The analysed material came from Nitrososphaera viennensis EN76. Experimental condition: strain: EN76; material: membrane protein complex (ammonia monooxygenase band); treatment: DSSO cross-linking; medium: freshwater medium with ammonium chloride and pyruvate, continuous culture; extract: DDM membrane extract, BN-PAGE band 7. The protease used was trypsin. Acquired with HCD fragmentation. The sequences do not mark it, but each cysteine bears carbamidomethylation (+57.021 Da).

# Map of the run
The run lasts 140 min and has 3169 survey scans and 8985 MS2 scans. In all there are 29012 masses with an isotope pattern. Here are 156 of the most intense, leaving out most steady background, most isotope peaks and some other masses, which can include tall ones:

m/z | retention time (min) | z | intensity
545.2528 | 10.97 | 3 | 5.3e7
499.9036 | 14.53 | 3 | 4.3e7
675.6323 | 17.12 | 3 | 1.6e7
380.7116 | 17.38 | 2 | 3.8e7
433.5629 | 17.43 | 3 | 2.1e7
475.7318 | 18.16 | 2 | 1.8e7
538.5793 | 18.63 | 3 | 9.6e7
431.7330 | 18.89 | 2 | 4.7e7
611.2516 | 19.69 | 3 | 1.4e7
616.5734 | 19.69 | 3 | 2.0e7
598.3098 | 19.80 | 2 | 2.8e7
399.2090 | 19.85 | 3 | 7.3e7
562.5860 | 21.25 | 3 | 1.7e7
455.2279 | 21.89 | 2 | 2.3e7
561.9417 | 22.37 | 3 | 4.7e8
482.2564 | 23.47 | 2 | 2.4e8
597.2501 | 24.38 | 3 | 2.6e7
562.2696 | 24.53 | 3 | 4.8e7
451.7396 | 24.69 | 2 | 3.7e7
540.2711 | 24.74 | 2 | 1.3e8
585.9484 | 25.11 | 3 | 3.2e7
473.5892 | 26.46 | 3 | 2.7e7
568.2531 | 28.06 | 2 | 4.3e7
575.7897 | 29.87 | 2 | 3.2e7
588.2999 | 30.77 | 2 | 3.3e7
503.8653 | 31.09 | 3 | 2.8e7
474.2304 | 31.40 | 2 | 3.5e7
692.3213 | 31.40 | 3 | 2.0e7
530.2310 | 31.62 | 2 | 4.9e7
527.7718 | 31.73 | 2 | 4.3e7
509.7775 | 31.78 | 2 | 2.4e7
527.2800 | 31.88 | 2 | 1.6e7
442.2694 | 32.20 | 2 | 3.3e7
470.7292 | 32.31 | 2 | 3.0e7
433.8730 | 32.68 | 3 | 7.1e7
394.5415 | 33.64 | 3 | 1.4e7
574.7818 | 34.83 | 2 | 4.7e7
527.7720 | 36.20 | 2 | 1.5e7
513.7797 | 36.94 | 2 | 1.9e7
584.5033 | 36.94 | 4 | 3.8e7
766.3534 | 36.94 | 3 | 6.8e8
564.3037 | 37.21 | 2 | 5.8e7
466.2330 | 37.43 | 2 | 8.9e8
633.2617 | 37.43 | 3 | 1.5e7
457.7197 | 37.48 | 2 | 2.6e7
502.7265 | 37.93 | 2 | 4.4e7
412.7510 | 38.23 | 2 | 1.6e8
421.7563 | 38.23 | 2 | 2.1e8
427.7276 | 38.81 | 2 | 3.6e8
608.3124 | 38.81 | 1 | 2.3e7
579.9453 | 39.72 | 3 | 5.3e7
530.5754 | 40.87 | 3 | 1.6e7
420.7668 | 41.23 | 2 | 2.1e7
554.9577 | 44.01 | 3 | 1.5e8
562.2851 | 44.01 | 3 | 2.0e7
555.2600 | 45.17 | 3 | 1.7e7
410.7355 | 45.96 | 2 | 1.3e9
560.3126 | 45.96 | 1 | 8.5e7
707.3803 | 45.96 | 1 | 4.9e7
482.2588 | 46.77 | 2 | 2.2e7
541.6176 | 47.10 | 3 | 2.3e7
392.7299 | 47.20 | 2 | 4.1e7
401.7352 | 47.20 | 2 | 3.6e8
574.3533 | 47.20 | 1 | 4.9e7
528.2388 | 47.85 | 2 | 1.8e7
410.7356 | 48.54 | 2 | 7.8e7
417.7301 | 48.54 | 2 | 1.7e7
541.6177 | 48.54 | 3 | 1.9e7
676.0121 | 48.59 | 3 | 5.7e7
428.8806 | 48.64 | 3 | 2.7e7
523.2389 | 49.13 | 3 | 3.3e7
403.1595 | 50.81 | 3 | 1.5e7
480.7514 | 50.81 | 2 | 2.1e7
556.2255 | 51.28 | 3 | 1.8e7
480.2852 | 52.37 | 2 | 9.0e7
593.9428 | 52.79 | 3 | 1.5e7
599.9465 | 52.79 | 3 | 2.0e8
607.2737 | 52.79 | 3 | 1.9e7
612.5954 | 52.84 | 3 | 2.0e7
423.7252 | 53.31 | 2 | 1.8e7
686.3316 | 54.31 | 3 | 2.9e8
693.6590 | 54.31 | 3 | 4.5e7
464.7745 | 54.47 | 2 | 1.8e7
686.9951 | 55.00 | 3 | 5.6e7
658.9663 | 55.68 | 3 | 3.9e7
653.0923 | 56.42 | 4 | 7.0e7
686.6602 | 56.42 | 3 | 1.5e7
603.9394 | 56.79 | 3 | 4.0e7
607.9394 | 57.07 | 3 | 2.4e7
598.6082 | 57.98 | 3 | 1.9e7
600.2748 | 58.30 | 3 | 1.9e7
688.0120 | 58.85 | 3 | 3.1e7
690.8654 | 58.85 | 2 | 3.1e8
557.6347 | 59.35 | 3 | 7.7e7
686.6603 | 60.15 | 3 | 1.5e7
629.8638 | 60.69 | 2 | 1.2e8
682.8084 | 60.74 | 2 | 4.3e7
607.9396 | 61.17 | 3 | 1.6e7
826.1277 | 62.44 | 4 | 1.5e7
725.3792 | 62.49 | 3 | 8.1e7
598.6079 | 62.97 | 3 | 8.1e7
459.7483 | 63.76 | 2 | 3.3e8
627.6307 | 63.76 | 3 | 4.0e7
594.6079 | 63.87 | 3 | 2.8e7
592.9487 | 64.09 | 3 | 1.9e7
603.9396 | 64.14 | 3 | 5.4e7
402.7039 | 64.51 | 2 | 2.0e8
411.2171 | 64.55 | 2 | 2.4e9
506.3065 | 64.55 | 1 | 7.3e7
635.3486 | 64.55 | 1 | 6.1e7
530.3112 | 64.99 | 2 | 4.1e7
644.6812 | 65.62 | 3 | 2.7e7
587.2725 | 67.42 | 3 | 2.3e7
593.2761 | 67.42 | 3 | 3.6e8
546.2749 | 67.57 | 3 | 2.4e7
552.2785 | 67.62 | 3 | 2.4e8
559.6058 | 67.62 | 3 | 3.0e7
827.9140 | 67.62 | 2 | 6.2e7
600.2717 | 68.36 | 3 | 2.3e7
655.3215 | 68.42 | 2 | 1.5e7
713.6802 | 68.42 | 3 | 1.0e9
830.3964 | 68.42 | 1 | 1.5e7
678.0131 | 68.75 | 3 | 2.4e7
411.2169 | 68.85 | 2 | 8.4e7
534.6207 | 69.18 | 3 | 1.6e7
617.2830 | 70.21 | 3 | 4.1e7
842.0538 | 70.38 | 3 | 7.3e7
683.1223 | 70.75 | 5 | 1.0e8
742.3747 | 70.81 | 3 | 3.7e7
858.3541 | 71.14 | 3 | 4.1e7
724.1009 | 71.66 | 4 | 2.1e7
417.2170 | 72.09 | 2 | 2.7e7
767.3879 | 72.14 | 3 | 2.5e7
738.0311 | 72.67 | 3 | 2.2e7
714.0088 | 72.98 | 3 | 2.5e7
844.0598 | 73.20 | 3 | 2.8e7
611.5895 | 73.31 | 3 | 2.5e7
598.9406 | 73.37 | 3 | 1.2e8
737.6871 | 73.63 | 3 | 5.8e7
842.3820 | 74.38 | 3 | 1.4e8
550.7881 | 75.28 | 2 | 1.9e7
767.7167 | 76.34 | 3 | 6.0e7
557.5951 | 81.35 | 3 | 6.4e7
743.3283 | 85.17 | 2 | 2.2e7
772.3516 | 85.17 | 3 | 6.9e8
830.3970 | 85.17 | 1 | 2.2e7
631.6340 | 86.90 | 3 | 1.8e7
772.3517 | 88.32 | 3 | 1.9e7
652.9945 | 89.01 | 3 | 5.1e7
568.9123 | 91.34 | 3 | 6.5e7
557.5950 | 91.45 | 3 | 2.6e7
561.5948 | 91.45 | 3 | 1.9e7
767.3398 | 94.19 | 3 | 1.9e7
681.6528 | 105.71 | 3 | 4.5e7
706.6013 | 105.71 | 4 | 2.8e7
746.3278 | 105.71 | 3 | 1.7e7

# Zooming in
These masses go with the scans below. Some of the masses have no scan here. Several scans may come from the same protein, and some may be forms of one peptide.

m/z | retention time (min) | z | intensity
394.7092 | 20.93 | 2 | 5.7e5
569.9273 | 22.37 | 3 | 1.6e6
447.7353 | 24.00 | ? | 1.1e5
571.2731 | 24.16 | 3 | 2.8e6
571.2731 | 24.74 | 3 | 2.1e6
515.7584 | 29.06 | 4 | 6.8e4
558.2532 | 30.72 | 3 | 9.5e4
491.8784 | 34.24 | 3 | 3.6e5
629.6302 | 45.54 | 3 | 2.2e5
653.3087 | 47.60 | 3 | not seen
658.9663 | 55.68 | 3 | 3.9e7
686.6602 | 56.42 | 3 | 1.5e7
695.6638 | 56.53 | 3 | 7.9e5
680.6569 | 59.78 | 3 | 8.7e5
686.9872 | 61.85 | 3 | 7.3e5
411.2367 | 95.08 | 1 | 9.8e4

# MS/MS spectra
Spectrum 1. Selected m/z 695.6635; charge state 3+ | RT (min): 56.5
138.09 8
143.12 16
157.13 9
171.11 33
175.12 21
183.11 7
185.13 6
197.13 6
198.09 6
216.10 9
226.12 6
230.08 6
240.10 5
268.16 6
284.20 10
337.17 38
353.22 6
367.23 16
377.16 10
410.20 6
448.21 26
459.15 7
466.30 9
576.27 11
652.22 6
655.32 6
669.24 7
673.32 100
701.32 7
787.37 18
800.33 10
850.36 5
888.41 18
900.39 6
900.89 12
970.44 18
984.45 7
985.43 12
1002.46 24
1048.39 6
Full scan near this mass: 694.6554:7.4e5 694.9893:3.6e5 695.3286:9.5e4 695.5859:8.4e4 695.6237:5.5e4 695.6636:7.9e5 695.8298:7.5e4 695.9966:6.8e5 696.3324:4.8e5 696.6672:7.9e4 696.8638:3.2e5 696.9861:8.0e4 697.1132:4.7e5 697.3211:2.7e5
Ions assigned: -
Peptide call: no peptide assigned

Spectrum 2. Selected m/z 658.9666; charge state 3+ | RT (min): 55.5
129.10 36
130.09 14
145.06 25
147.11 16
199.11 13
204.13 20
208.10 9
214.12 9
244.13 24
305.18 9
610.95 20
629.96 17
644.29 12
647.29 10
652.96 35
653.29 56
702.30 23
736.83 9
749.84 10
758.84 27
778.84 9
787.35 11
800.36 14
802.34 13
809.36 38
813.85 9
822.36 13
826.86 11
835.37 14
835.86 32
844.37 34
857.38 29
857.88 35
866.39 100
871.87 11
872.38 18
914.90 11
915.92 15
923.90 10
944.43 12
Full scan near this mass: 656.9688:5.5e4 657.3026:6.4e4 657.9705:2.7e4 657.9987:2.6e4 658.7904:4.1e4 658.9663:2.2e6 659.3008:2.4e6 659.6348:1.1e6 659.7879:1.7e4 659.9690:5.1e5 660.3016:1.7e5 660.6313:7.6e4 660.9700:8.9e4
Ions assigned: 147.11 (y1), 204.13 (y2), 305.18 (y3), 702.30 (y14++), 758.84 (y15++), 809.36 (y16++), 866.39 (y17++), 915.92 (y18++), 610.95 (y18+++), 944.43 (y19++), 629.96 (y19+++), 145.06 (b2), 244.13 (b3), 129.10 (y1-H2O), 130.09 (y1-NH3), 749.84 (y15-H2O++), 800.36 (y16-H2O++), 857.38 (y17-H2O++), 857.88 (y17-NH3++), 652.96 (precursor-H2O+++), 653.29 (precursor-NH3+++), 214.12 (internal VN)
Peptide call: SGVNTLTTAVGEETGTNTGK + a calcium ion in place of two protons (+37.947 Da) (site open) [40%]; or something else [60%]

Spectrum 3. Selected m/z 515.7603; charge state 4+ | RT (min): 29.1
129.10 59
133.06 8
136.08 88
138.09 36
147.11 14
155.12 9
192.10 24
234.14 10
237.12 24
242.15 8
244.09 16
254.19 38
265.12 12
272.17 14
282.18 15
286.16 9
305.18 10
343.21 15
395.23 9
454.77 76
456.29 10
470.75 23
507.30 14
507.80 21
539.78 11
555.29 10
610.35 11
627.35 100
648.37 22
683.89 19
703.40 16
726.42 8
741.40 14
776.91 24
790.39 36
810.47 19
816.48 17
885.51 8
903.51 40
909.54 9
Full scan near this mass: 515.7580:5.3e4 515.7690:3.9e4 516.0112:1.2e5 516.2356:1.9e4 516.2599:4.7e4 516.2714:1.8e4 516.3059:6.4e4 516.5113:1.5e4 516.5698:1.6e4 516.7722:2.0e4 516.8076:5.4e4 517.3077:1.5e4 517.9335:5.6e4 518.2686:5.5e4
Ions assigned: 147.11 (y1), 395.23 (y3), 610.35 (y5), 810.47 (y7), 909.54 (y8), 648.37 (y12++), 683.89 (y13++), 741.40 (y14++), 776.91 (y15++), 265.12 (b2), 129.10 (y1-H2O), 237.12 (a2), 136.08 (Imm-Y)
Peptide call: YTDQADASGNKVTVSKTFK [99%]

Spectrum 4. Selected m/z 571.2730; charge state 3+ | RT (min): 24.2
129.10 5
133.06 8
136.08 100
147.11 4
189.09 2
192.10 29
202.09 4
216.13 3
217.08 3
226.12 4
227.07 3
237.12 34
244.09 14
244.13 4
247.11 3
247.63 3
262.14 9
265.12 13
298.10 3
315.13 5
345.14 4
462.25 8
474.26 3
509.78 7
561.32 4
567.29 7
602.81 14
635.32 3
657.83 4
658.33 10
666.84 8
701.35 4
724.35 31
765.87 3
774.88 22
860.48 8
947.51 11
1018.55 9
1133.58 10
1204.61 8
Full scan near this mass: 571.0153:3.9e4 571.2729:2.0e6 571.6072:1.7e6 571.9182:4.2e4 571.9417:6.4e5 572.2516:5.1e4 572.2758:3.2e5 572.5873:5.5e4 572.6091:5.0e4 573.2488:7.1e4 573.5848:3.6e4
Compared with scan 3, this peptide measures about 348.21 Da lighter. Shared peaks include that scan's b2 and y1. Shifted by that mass, divided by the ion's charge: that scan's y5 to 262.14 (y2 here), y7 to 462.25 (y4 here), y8 to 561.32 (y5 here), y12++ to 474.26 (y9++ here), y13++ to 509.78 (y10++ here).
Ions assigned: 147.11 (y1), 262.14 (y2), 462.25 (y4), 561.32 (y5), 860.48 (y8), 947.51 (y9), 474.26 (y9++), 1018.55 (y10), 509.78 (y10++), 1133.58 (y11), 567.29 (y11++), 1204.61 (y12), 602.81 (y12++), 666.84 (y13++), 724.35 (y14++), 774.88 (y15++), 265.12 (b2), 129.10 (y1-H2O), 244.13 (y2-H2O), 657.83 (y13-H2O++), 658.33 (y13-NH3++), 765.87 (y15-H2O++), 247.11 (b2-H2O), 237.12 (a2), 189.09 (internal TD-CO), 217.08 (internal TD), 244.09 (internal DQ), 315.13 (internal DQA), 345.14 (internal TDQ), 136.08 (Imm-Y)
Peptide call: YTDQADASGNKVTVS[Formyl]K [90%]

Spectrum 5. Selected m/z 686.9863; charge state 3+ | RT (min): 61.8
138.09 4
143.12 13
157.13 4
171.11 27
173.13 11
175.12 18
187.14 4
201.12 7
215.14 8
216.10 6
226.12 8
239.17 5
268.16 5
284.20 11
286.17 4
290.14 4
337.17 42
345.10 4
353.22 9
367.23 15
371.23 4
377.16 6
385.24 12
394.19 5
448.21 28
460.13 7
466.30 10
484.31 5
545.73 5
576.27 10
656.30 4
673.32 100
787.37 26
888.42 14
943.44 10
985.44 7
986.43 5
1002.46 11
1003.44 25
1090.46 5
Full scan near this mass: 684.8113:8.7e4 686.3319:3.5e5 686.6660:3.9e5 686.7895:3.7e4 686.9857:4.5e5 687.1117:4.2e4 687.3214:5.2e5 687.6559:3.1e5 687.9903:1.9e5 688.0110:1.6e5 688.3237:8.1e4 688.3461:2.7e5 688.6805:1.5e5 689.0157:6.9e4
Ions assigned: 175.12 (y1), 290.14 (y2), 448.21 (y4), 576.27 (y5), 673.32 (y6), 337.17 (y6++), 787.37 (y7), 394.19 (y7++), 888.42 (y8), 1003.44 (y9), 171.11 (b2), 284.20 (b3), 385.24 (b4), 484.31 (b5), 943.44 (b9), 216.10 (y4-NH3++), 985.44 (y9-H2O), 367.23 (b4-H2O), 466.30 (b5-H2O), 143.12 (a2), 173.13 (internal TV-CO), 187.14 (internal IT-CO), 201.12 (internal TV), 215.14 (internal IT), 226.12 (internal PQ), 268.16 (internal AIT-H2O), 286.17 (internal AIT), 345.10 (internal NDN[Deamidated]), 460.13 (internal NDN[Deamidated]D)
Peptide call: VAITVNDN[Deamidated]DLN[Deamidated]TNPQGTDR [55%]; or VAITVN[Deamidated]DNDLN[Deamidated]TNPQGTDR [40%]

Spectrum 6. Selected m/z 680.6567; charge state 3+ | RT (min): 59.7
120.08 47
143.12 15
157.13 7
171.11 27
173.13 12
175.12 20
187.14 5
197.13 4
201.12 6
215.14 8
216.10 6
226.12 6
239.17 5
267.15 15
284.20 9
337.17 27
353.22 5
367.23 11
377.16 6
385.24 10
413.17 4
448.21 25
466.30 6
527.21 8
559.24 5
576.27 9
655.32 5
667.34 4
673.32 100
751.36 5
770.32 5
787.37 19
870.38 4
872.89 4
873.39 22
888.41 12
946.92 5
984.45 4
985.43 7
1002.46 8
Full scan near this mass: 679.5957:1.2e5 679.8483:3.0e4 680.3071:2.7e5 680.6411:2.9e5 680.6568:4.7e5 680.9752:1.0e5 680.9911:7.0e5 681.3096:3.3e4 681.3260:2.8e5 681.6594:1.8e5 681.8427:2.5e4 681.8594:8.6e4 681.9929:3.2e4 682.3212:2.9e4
Ions assigned: 175.12 (y1), 448.21 (y4), 576.27 (y5), 673.32 (y6), 337.17 (y6++), 787.37 (y7), 888.41 (y8), 1002.46 (y9), 171.11 (b2), 284.20 (b3), 385.24 (b4), 216.10 (y4-NH3++), 559.24 (y5-NH3), 655.32 (y6-H2O), 984.45 (y9-H2O), 985.43 (y9-NH3), 870.38 (y16-NH3++), 367.23 (b4-H2O), 466.30 (b5-H2O), 143.12 (a2), 173.13 (internal TV-CO), 187.14 (internal IT-CO), 197.13 (internal IT-H2O), 201.12 (internal TV), 215.14 (internal IT), 226.12 (internal PQ)
Peptide call: VAITVNDN[Ammonia-loss]DLNTNPQGTDR [35%]; or VAITVN[Ammonia-loss]DNDLNTNPQGTDR [35%]; or something else [30%]

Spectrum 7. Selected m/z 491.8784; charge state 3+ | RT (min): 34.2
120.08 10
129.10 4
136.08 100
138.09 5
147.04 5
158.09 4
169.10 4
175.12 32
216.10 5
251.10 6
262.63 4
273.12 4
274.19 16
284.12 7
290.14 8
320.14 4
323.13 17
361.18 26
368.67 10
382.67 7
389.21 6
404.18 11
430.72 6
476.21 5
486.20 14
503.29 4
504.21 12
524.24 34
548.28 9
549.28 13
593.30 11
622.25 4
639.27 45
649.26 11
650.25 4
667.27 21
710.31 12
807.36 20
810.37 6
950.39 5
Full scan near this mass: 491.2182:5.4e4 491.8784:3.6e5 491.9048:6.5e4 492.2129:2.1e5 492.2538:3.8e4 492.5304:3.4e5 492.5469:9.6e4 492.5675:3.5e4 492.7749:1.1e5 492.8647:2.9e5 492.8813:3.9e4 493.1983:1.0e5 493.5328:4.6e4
Ions assigned: 175.12 (y1), 290.14 (y2), 361.18 (y3), 524.24 (y4), 262.63 (y4++), 639.27 (y5), 320.14 (y5++), 710.31 (y6), 807.36 (y7), 404.18 (y7++), 504.21 (b4), 667.27 (b5), 382.67 (b6++), 950.39 (b8), 158.09 (y1-NH3), 273.12 (y2-NH3), 649.26 (b5-H2O), 650.25 (b5-NH3), 476.21 (a4), 169.10 (internal PA), 284.12 (internal PAD), 136.08 (Imm-Y)
Peptide call: YN[Ammonia-loss]DKYPADYADR [65%]; or something else [35%]

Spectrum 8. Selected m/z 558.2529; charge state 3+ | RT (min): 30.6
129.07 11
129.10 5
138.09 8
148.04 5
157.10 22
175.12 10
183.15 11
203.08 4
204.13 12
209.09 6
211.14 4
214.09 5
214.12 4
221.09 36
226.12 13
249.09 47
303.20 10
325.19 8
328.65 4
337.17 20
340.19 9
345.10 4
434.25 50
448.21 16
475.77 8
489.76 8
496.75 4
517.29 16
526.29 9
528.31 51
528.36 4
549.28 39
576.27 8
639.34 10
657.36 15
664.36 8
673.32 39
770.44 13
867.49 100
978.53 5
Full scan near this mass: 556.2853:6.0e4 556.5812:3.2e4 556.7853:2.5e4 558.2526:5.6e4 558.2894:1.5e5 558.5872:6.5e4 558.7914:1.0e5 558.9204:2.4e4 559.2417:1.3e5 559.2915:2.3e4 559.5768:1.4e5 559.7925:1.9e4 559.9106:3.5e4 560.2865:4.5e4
Ions assigned: 175.12 (y1), 448.21 (y4), 576.27 (y5), 673.32 (y6), 337.17 (y6++), 214.12 (b2), 328.65 (y6-NH3++)
Peptide call: VNDNDLNTNPQGTDR [90%]

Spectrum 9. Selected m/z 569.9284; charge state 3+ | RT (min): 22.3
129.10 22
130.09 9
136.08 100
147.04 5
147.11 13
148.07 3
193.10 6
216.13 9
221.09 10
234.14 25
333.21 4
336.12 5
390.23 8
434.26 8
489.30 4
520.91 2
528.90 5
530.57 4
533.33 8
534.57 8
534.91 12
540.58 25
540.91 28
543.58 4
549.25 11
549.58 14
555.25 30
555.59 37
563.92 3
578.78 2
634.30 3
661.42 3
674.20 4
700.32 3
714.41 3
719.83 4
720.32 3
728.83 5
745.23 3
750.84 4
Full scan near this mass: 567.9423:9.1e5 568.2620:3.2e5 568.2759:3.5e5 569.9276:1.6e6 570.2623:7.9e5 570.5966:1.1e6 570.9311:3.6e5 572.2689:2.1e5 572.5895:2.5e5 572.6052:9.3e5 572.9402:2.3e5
Ions assigned: 147.11 (y1), 234.14 (y2), 333.21 (y3), 434.26 (y4), 533.33 (y5), 661.42 (y6), 129.10 (y1-H2O), 130.09 (y1-NH3), 216.13 (y2-H2O), 563.92 (precursor-H2O+++), 136.08 (Imm-Y)
Peptide call: YTDQADASGNKVTVSK + an aluminium ion in place of three protons (+23.958 Da) (site open) [40%]; or something else [60%]

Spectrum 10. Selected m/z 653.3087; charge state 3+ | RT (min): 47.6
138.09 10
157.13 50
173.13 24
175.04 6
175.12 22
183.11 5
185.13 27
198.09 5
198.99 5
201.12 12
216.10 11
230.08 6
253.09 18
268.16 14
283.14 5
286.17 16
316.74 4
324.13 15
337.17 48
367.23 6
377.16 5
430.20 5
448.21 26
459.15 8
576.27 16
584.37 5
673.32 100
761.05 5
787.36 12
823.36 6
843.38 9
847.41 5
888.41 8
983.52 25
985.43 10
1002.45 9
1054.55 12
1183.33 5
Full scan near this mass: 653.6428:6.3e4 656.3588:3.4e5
Relative to scan 8, the neutral mass is about 285.17 Da heavier. The peaks in common include scan 8's y1, y4, y5, y6 and y6++.
Ions assigned: 175.12 (y1), 448.21 (y4), 576.27 (y5), 673.32 (y6), 337.17 (y6++), 787.36 (y7), 888.41 (y8), 1002.45 (y9), 185.13 (b2), 286.17 (b3), 843.38 (b8), 430.20 (y4-H2O), 216.10 (y4-NH3++), 985.43 (y9-NH3), 268.16 (b3-H2O), 367.23 (b4-H2O), 157.13 (a2), 173.13 (internal TV-CO), 183.11 (internal TV-H2O), 201.12 (internal TV), 230.08 (internal ND), 283.14 (internal PQG), 459.15 (internal NDND)
Peptide call: AITVNDNDLNTNPQGTDR [99%]

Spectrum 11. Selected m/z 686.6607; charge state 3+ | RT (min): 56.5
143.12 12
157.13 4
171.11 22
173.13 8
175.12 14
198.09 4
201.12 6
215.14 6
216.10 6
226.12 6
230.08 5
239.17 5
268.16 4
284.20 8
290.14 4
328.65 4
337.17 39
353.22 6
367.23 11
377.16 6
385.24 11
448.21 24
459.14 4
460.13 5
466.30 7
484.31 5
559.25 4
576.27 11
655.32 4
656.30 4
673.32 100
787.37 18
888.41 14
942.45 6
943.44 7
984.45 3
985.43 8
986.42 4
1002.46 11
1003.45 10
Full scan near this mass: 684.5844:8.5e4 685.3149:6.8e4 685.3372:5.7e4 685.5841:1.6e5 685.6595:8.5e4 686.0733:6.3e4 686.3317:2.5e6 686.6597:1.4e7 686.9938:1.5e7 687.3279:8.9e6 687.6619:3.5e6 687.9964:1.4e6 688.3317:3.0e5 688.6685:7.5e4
Ions assigned: 175.12 (y1), 290.14 (y2), 448.21 (y4), 576.27 (y5), 673.32 (y6), 337.17 (y6++), 787.37 (y7), 888.41 (y8), 1002.46 (y9), 171.11 (b2), 284.20 (b3), 385.24 (b4), 484.31 (b5), 943.44 (b9), 216.10 (y4-NH3++), 559.25 (y5-NH3), 655.32 (y6-H2O), 656.30 (y6-NH3), 328.65 (y6-NH3++), 984.45 (y9-H2O), 985.43 (y9-NH3), 367.23 (b4-H2O), 466.30 (b5-H2O), 143.12 (a2), 173.13 (internal TV-CO), 201.12 (internal TV), 215.14 (internal IT), 226.12 (internal PQ), 230.08 (internal ND), 460.13 (internal NDN[Deamidated]D)
Peptide call: VAITVNDN[Deamidated]DLNTNPQGTDR [50%]; or VAITVN[Deamidated]DNDLNTNPQGTDR [35%]; or VAITVNDNDLN[Deamidated]TNPQGTDR [10%]

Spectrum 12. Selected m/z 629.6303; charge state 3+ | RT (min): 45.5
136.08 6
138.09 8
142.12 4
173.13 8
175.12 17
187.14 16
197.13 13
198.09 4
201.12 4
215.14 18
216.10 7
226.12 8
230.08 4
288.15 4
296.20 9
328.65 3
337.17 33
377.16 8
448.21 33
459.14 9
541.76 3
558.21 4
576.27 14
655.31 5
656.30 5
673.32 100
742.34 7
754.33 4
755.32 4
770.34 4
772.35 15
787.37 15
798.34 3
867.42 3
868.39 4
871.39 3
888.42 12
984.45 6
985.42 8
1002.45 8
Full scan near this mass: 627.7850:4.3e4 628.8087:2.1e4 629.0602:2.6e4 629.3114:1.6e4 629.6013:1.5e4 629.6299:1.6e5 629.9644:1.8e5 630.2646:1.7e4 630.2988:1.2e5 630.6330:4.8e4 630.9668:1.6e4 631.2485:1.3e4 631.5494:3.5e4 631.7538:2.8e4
Relative to scan 10, the neutral mass is about 71.04 Da lighter. The peaks in common include that scan's y1, y4, y5, y6, y6++, y7, y8 and y9. Shifted by that mass: that scan's b3 to 215.14 (b2 here), b8 to 772.35 (b7 here).
Ions assigned: 175.12 (y1), 448.21 (y4), 576.27 (y5), 673.32 (y6), 337.17 (y6++), 787.37 (y7), 888.42 (y8), 1002.45 (y9), 215.14 (b2), 772.35 (b7), 216.10 (y4-NH3++), 655.31 (y6-H2O), 656.30 (y6-NH3), 328.65 (y6-NH3++), 770.34 (y7-NH3), 871.39 (y8-NH3), 984.45 (y9-H2O), 985.42 (y9-NH3), 197.13 (b2-H2O), 296.20 (b3-H2O), 754.33 (b7-H2O), 755.32 (b7-NH3), 867.42 (b8-H2O), 187.14 (a2), 173.13 (internal TV-CO), 201.12 (internal TV), 226.12 (internal PQ), 230.08 (internal ND), 459.14 (internal NDND)
Peptide call: ITVNDNDLNTNPQGTDR [99%]

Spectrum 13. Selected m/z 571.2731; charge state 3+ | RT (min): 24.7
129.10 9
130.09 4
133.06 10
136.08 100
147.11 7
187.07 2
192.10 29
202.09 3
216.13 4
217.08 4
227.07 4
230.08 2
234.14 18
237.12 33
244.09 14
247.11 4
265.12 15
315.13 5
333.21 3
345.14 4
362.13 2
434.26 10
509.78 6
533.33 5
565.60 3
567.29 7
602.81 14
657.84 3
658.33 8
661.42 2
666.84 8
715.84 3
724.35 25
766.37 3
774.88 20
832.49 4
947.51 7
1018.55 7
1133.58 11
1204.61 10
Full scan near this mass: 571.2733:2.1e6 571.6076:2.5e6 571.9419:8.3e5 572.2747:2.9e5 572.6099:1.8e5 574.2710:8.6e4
Same precursor as scan 4. A modification may sit on another residue here, which would move the fragments between the two sites. The peaks in common include scan 4's y10++, y11, y11++, y12, y12++, y13++, y14++ and y15++.
Ions assigned: 147.11 (y1), 234.14 (y2), 333.21 (y3), 434.26 (y4), 533.33 (y5), 661.42 (y6), 832.49 (y8), 947.51 (y9), 1018.55 (y10), 509.78 (y10++), 1133.58 (y11), 567.29 (y11++), 1204.61 (y12), 602.81 (y12++), 666.84 (y13++), 724.35 (y14++), 774.88 (y15++), 265.12 (b2), 129.10 (y1-H2O), 130.09 (y1-NH3), 216.13 (y2-H2O), 657.84 (y13-H2O++), 658.33 (y13-NH3++), 715.84 (y14-NH3++), 766.37 (y15-NH3++), 247.11 (b2-H2O), 362.13 (b3-H2O), 237.12 (a2), 565.60 (precursor-NH3+++), 187.07 (internal AD), 217.08 (internal TD), 244.09 (internal DQ), 315.13 (internal DQA), 345.14 (internal TDQ), 136.08 (Imm-Y)
Peptide call: YTDQADAS[Formyl]GNKVTVSK [90%]

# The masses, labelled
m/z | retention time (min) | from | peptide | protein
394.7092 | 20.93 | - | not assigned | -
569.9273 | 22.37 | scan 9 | YTDQADASGNKVTVSK, carrying an aluminium ion in place of three protons (+23.958 Da) at an undetermined site (only a guess) | Uncharacterized protein (A0A060HS03), if the peptide is right
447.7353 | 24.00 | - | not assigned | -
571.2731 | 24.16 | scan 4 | YTDQADASGNKVTVS[Formyl]K | Uncharacterized protein (A0A060HS03)
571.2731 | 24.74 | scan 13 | YTDQADAS[Formyl]GNKVTVSK | Uncharacterized protein (A0A060HS03)
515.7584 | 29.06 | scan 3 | YTDQADASGNKVTVSKTFK | Uncharacterized protein (A0A060HS03)
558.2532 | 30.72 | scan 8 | VNDNDLNTNPQGTDR | Uncharacterized protein (A0A060HS03)
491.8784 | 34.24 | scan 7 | YN[Ammonia-loss]DKYPADYADR (uncertain) | Uncharacterized protein (A0A060HS03), if the peptide is right
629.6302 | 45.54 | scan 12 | ITVNDNDLNTNPQGTDR | Uncharacterized protein (A0A060HS03)
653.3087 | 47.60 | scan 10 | AITVNDNDLNTNPQGTDR | Uncharacterized protein (A0A060HS03)
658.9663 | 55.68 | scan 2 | SGVNTLTTAVGEETGTNTGK + a calcium ion in place of two protons (+37.947 Da) (site open) (only a guess) | Uncharacterized protein (A0A060HS03), if the peptide is right
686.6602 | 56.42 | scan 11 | VAITVNDN[Deamidated]DLNTNPQGTDR (site uncertain) | Uncharacterized protein (A0A060HS03)
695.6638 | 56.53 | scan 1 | not assigned | -
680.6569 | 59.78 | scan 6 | VAITVNDN[Ammonia-loss]DLNTNPQGTDR (only a guess) | Uncharacterized protein (A0A060HS03), if the peptide is right
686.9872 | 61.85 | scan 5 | VAITVNDN[Deamidated]DLN[Deamidated]TNPQGTDR (site uncertain) | Uncharacterized protein (A0A060HS03)
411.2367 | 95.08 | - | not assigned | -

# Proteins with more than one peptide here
- Scans 3, 4, 5, 8, 10, 11, 12 and 13: 6 peptides of Uncharacterized protein (NVIE_016740, A0A060HS03). These scans cover residues 849-867 and 942-960 of its 1202 residues. Scans 2, 6, 7 and 9 may belong here too.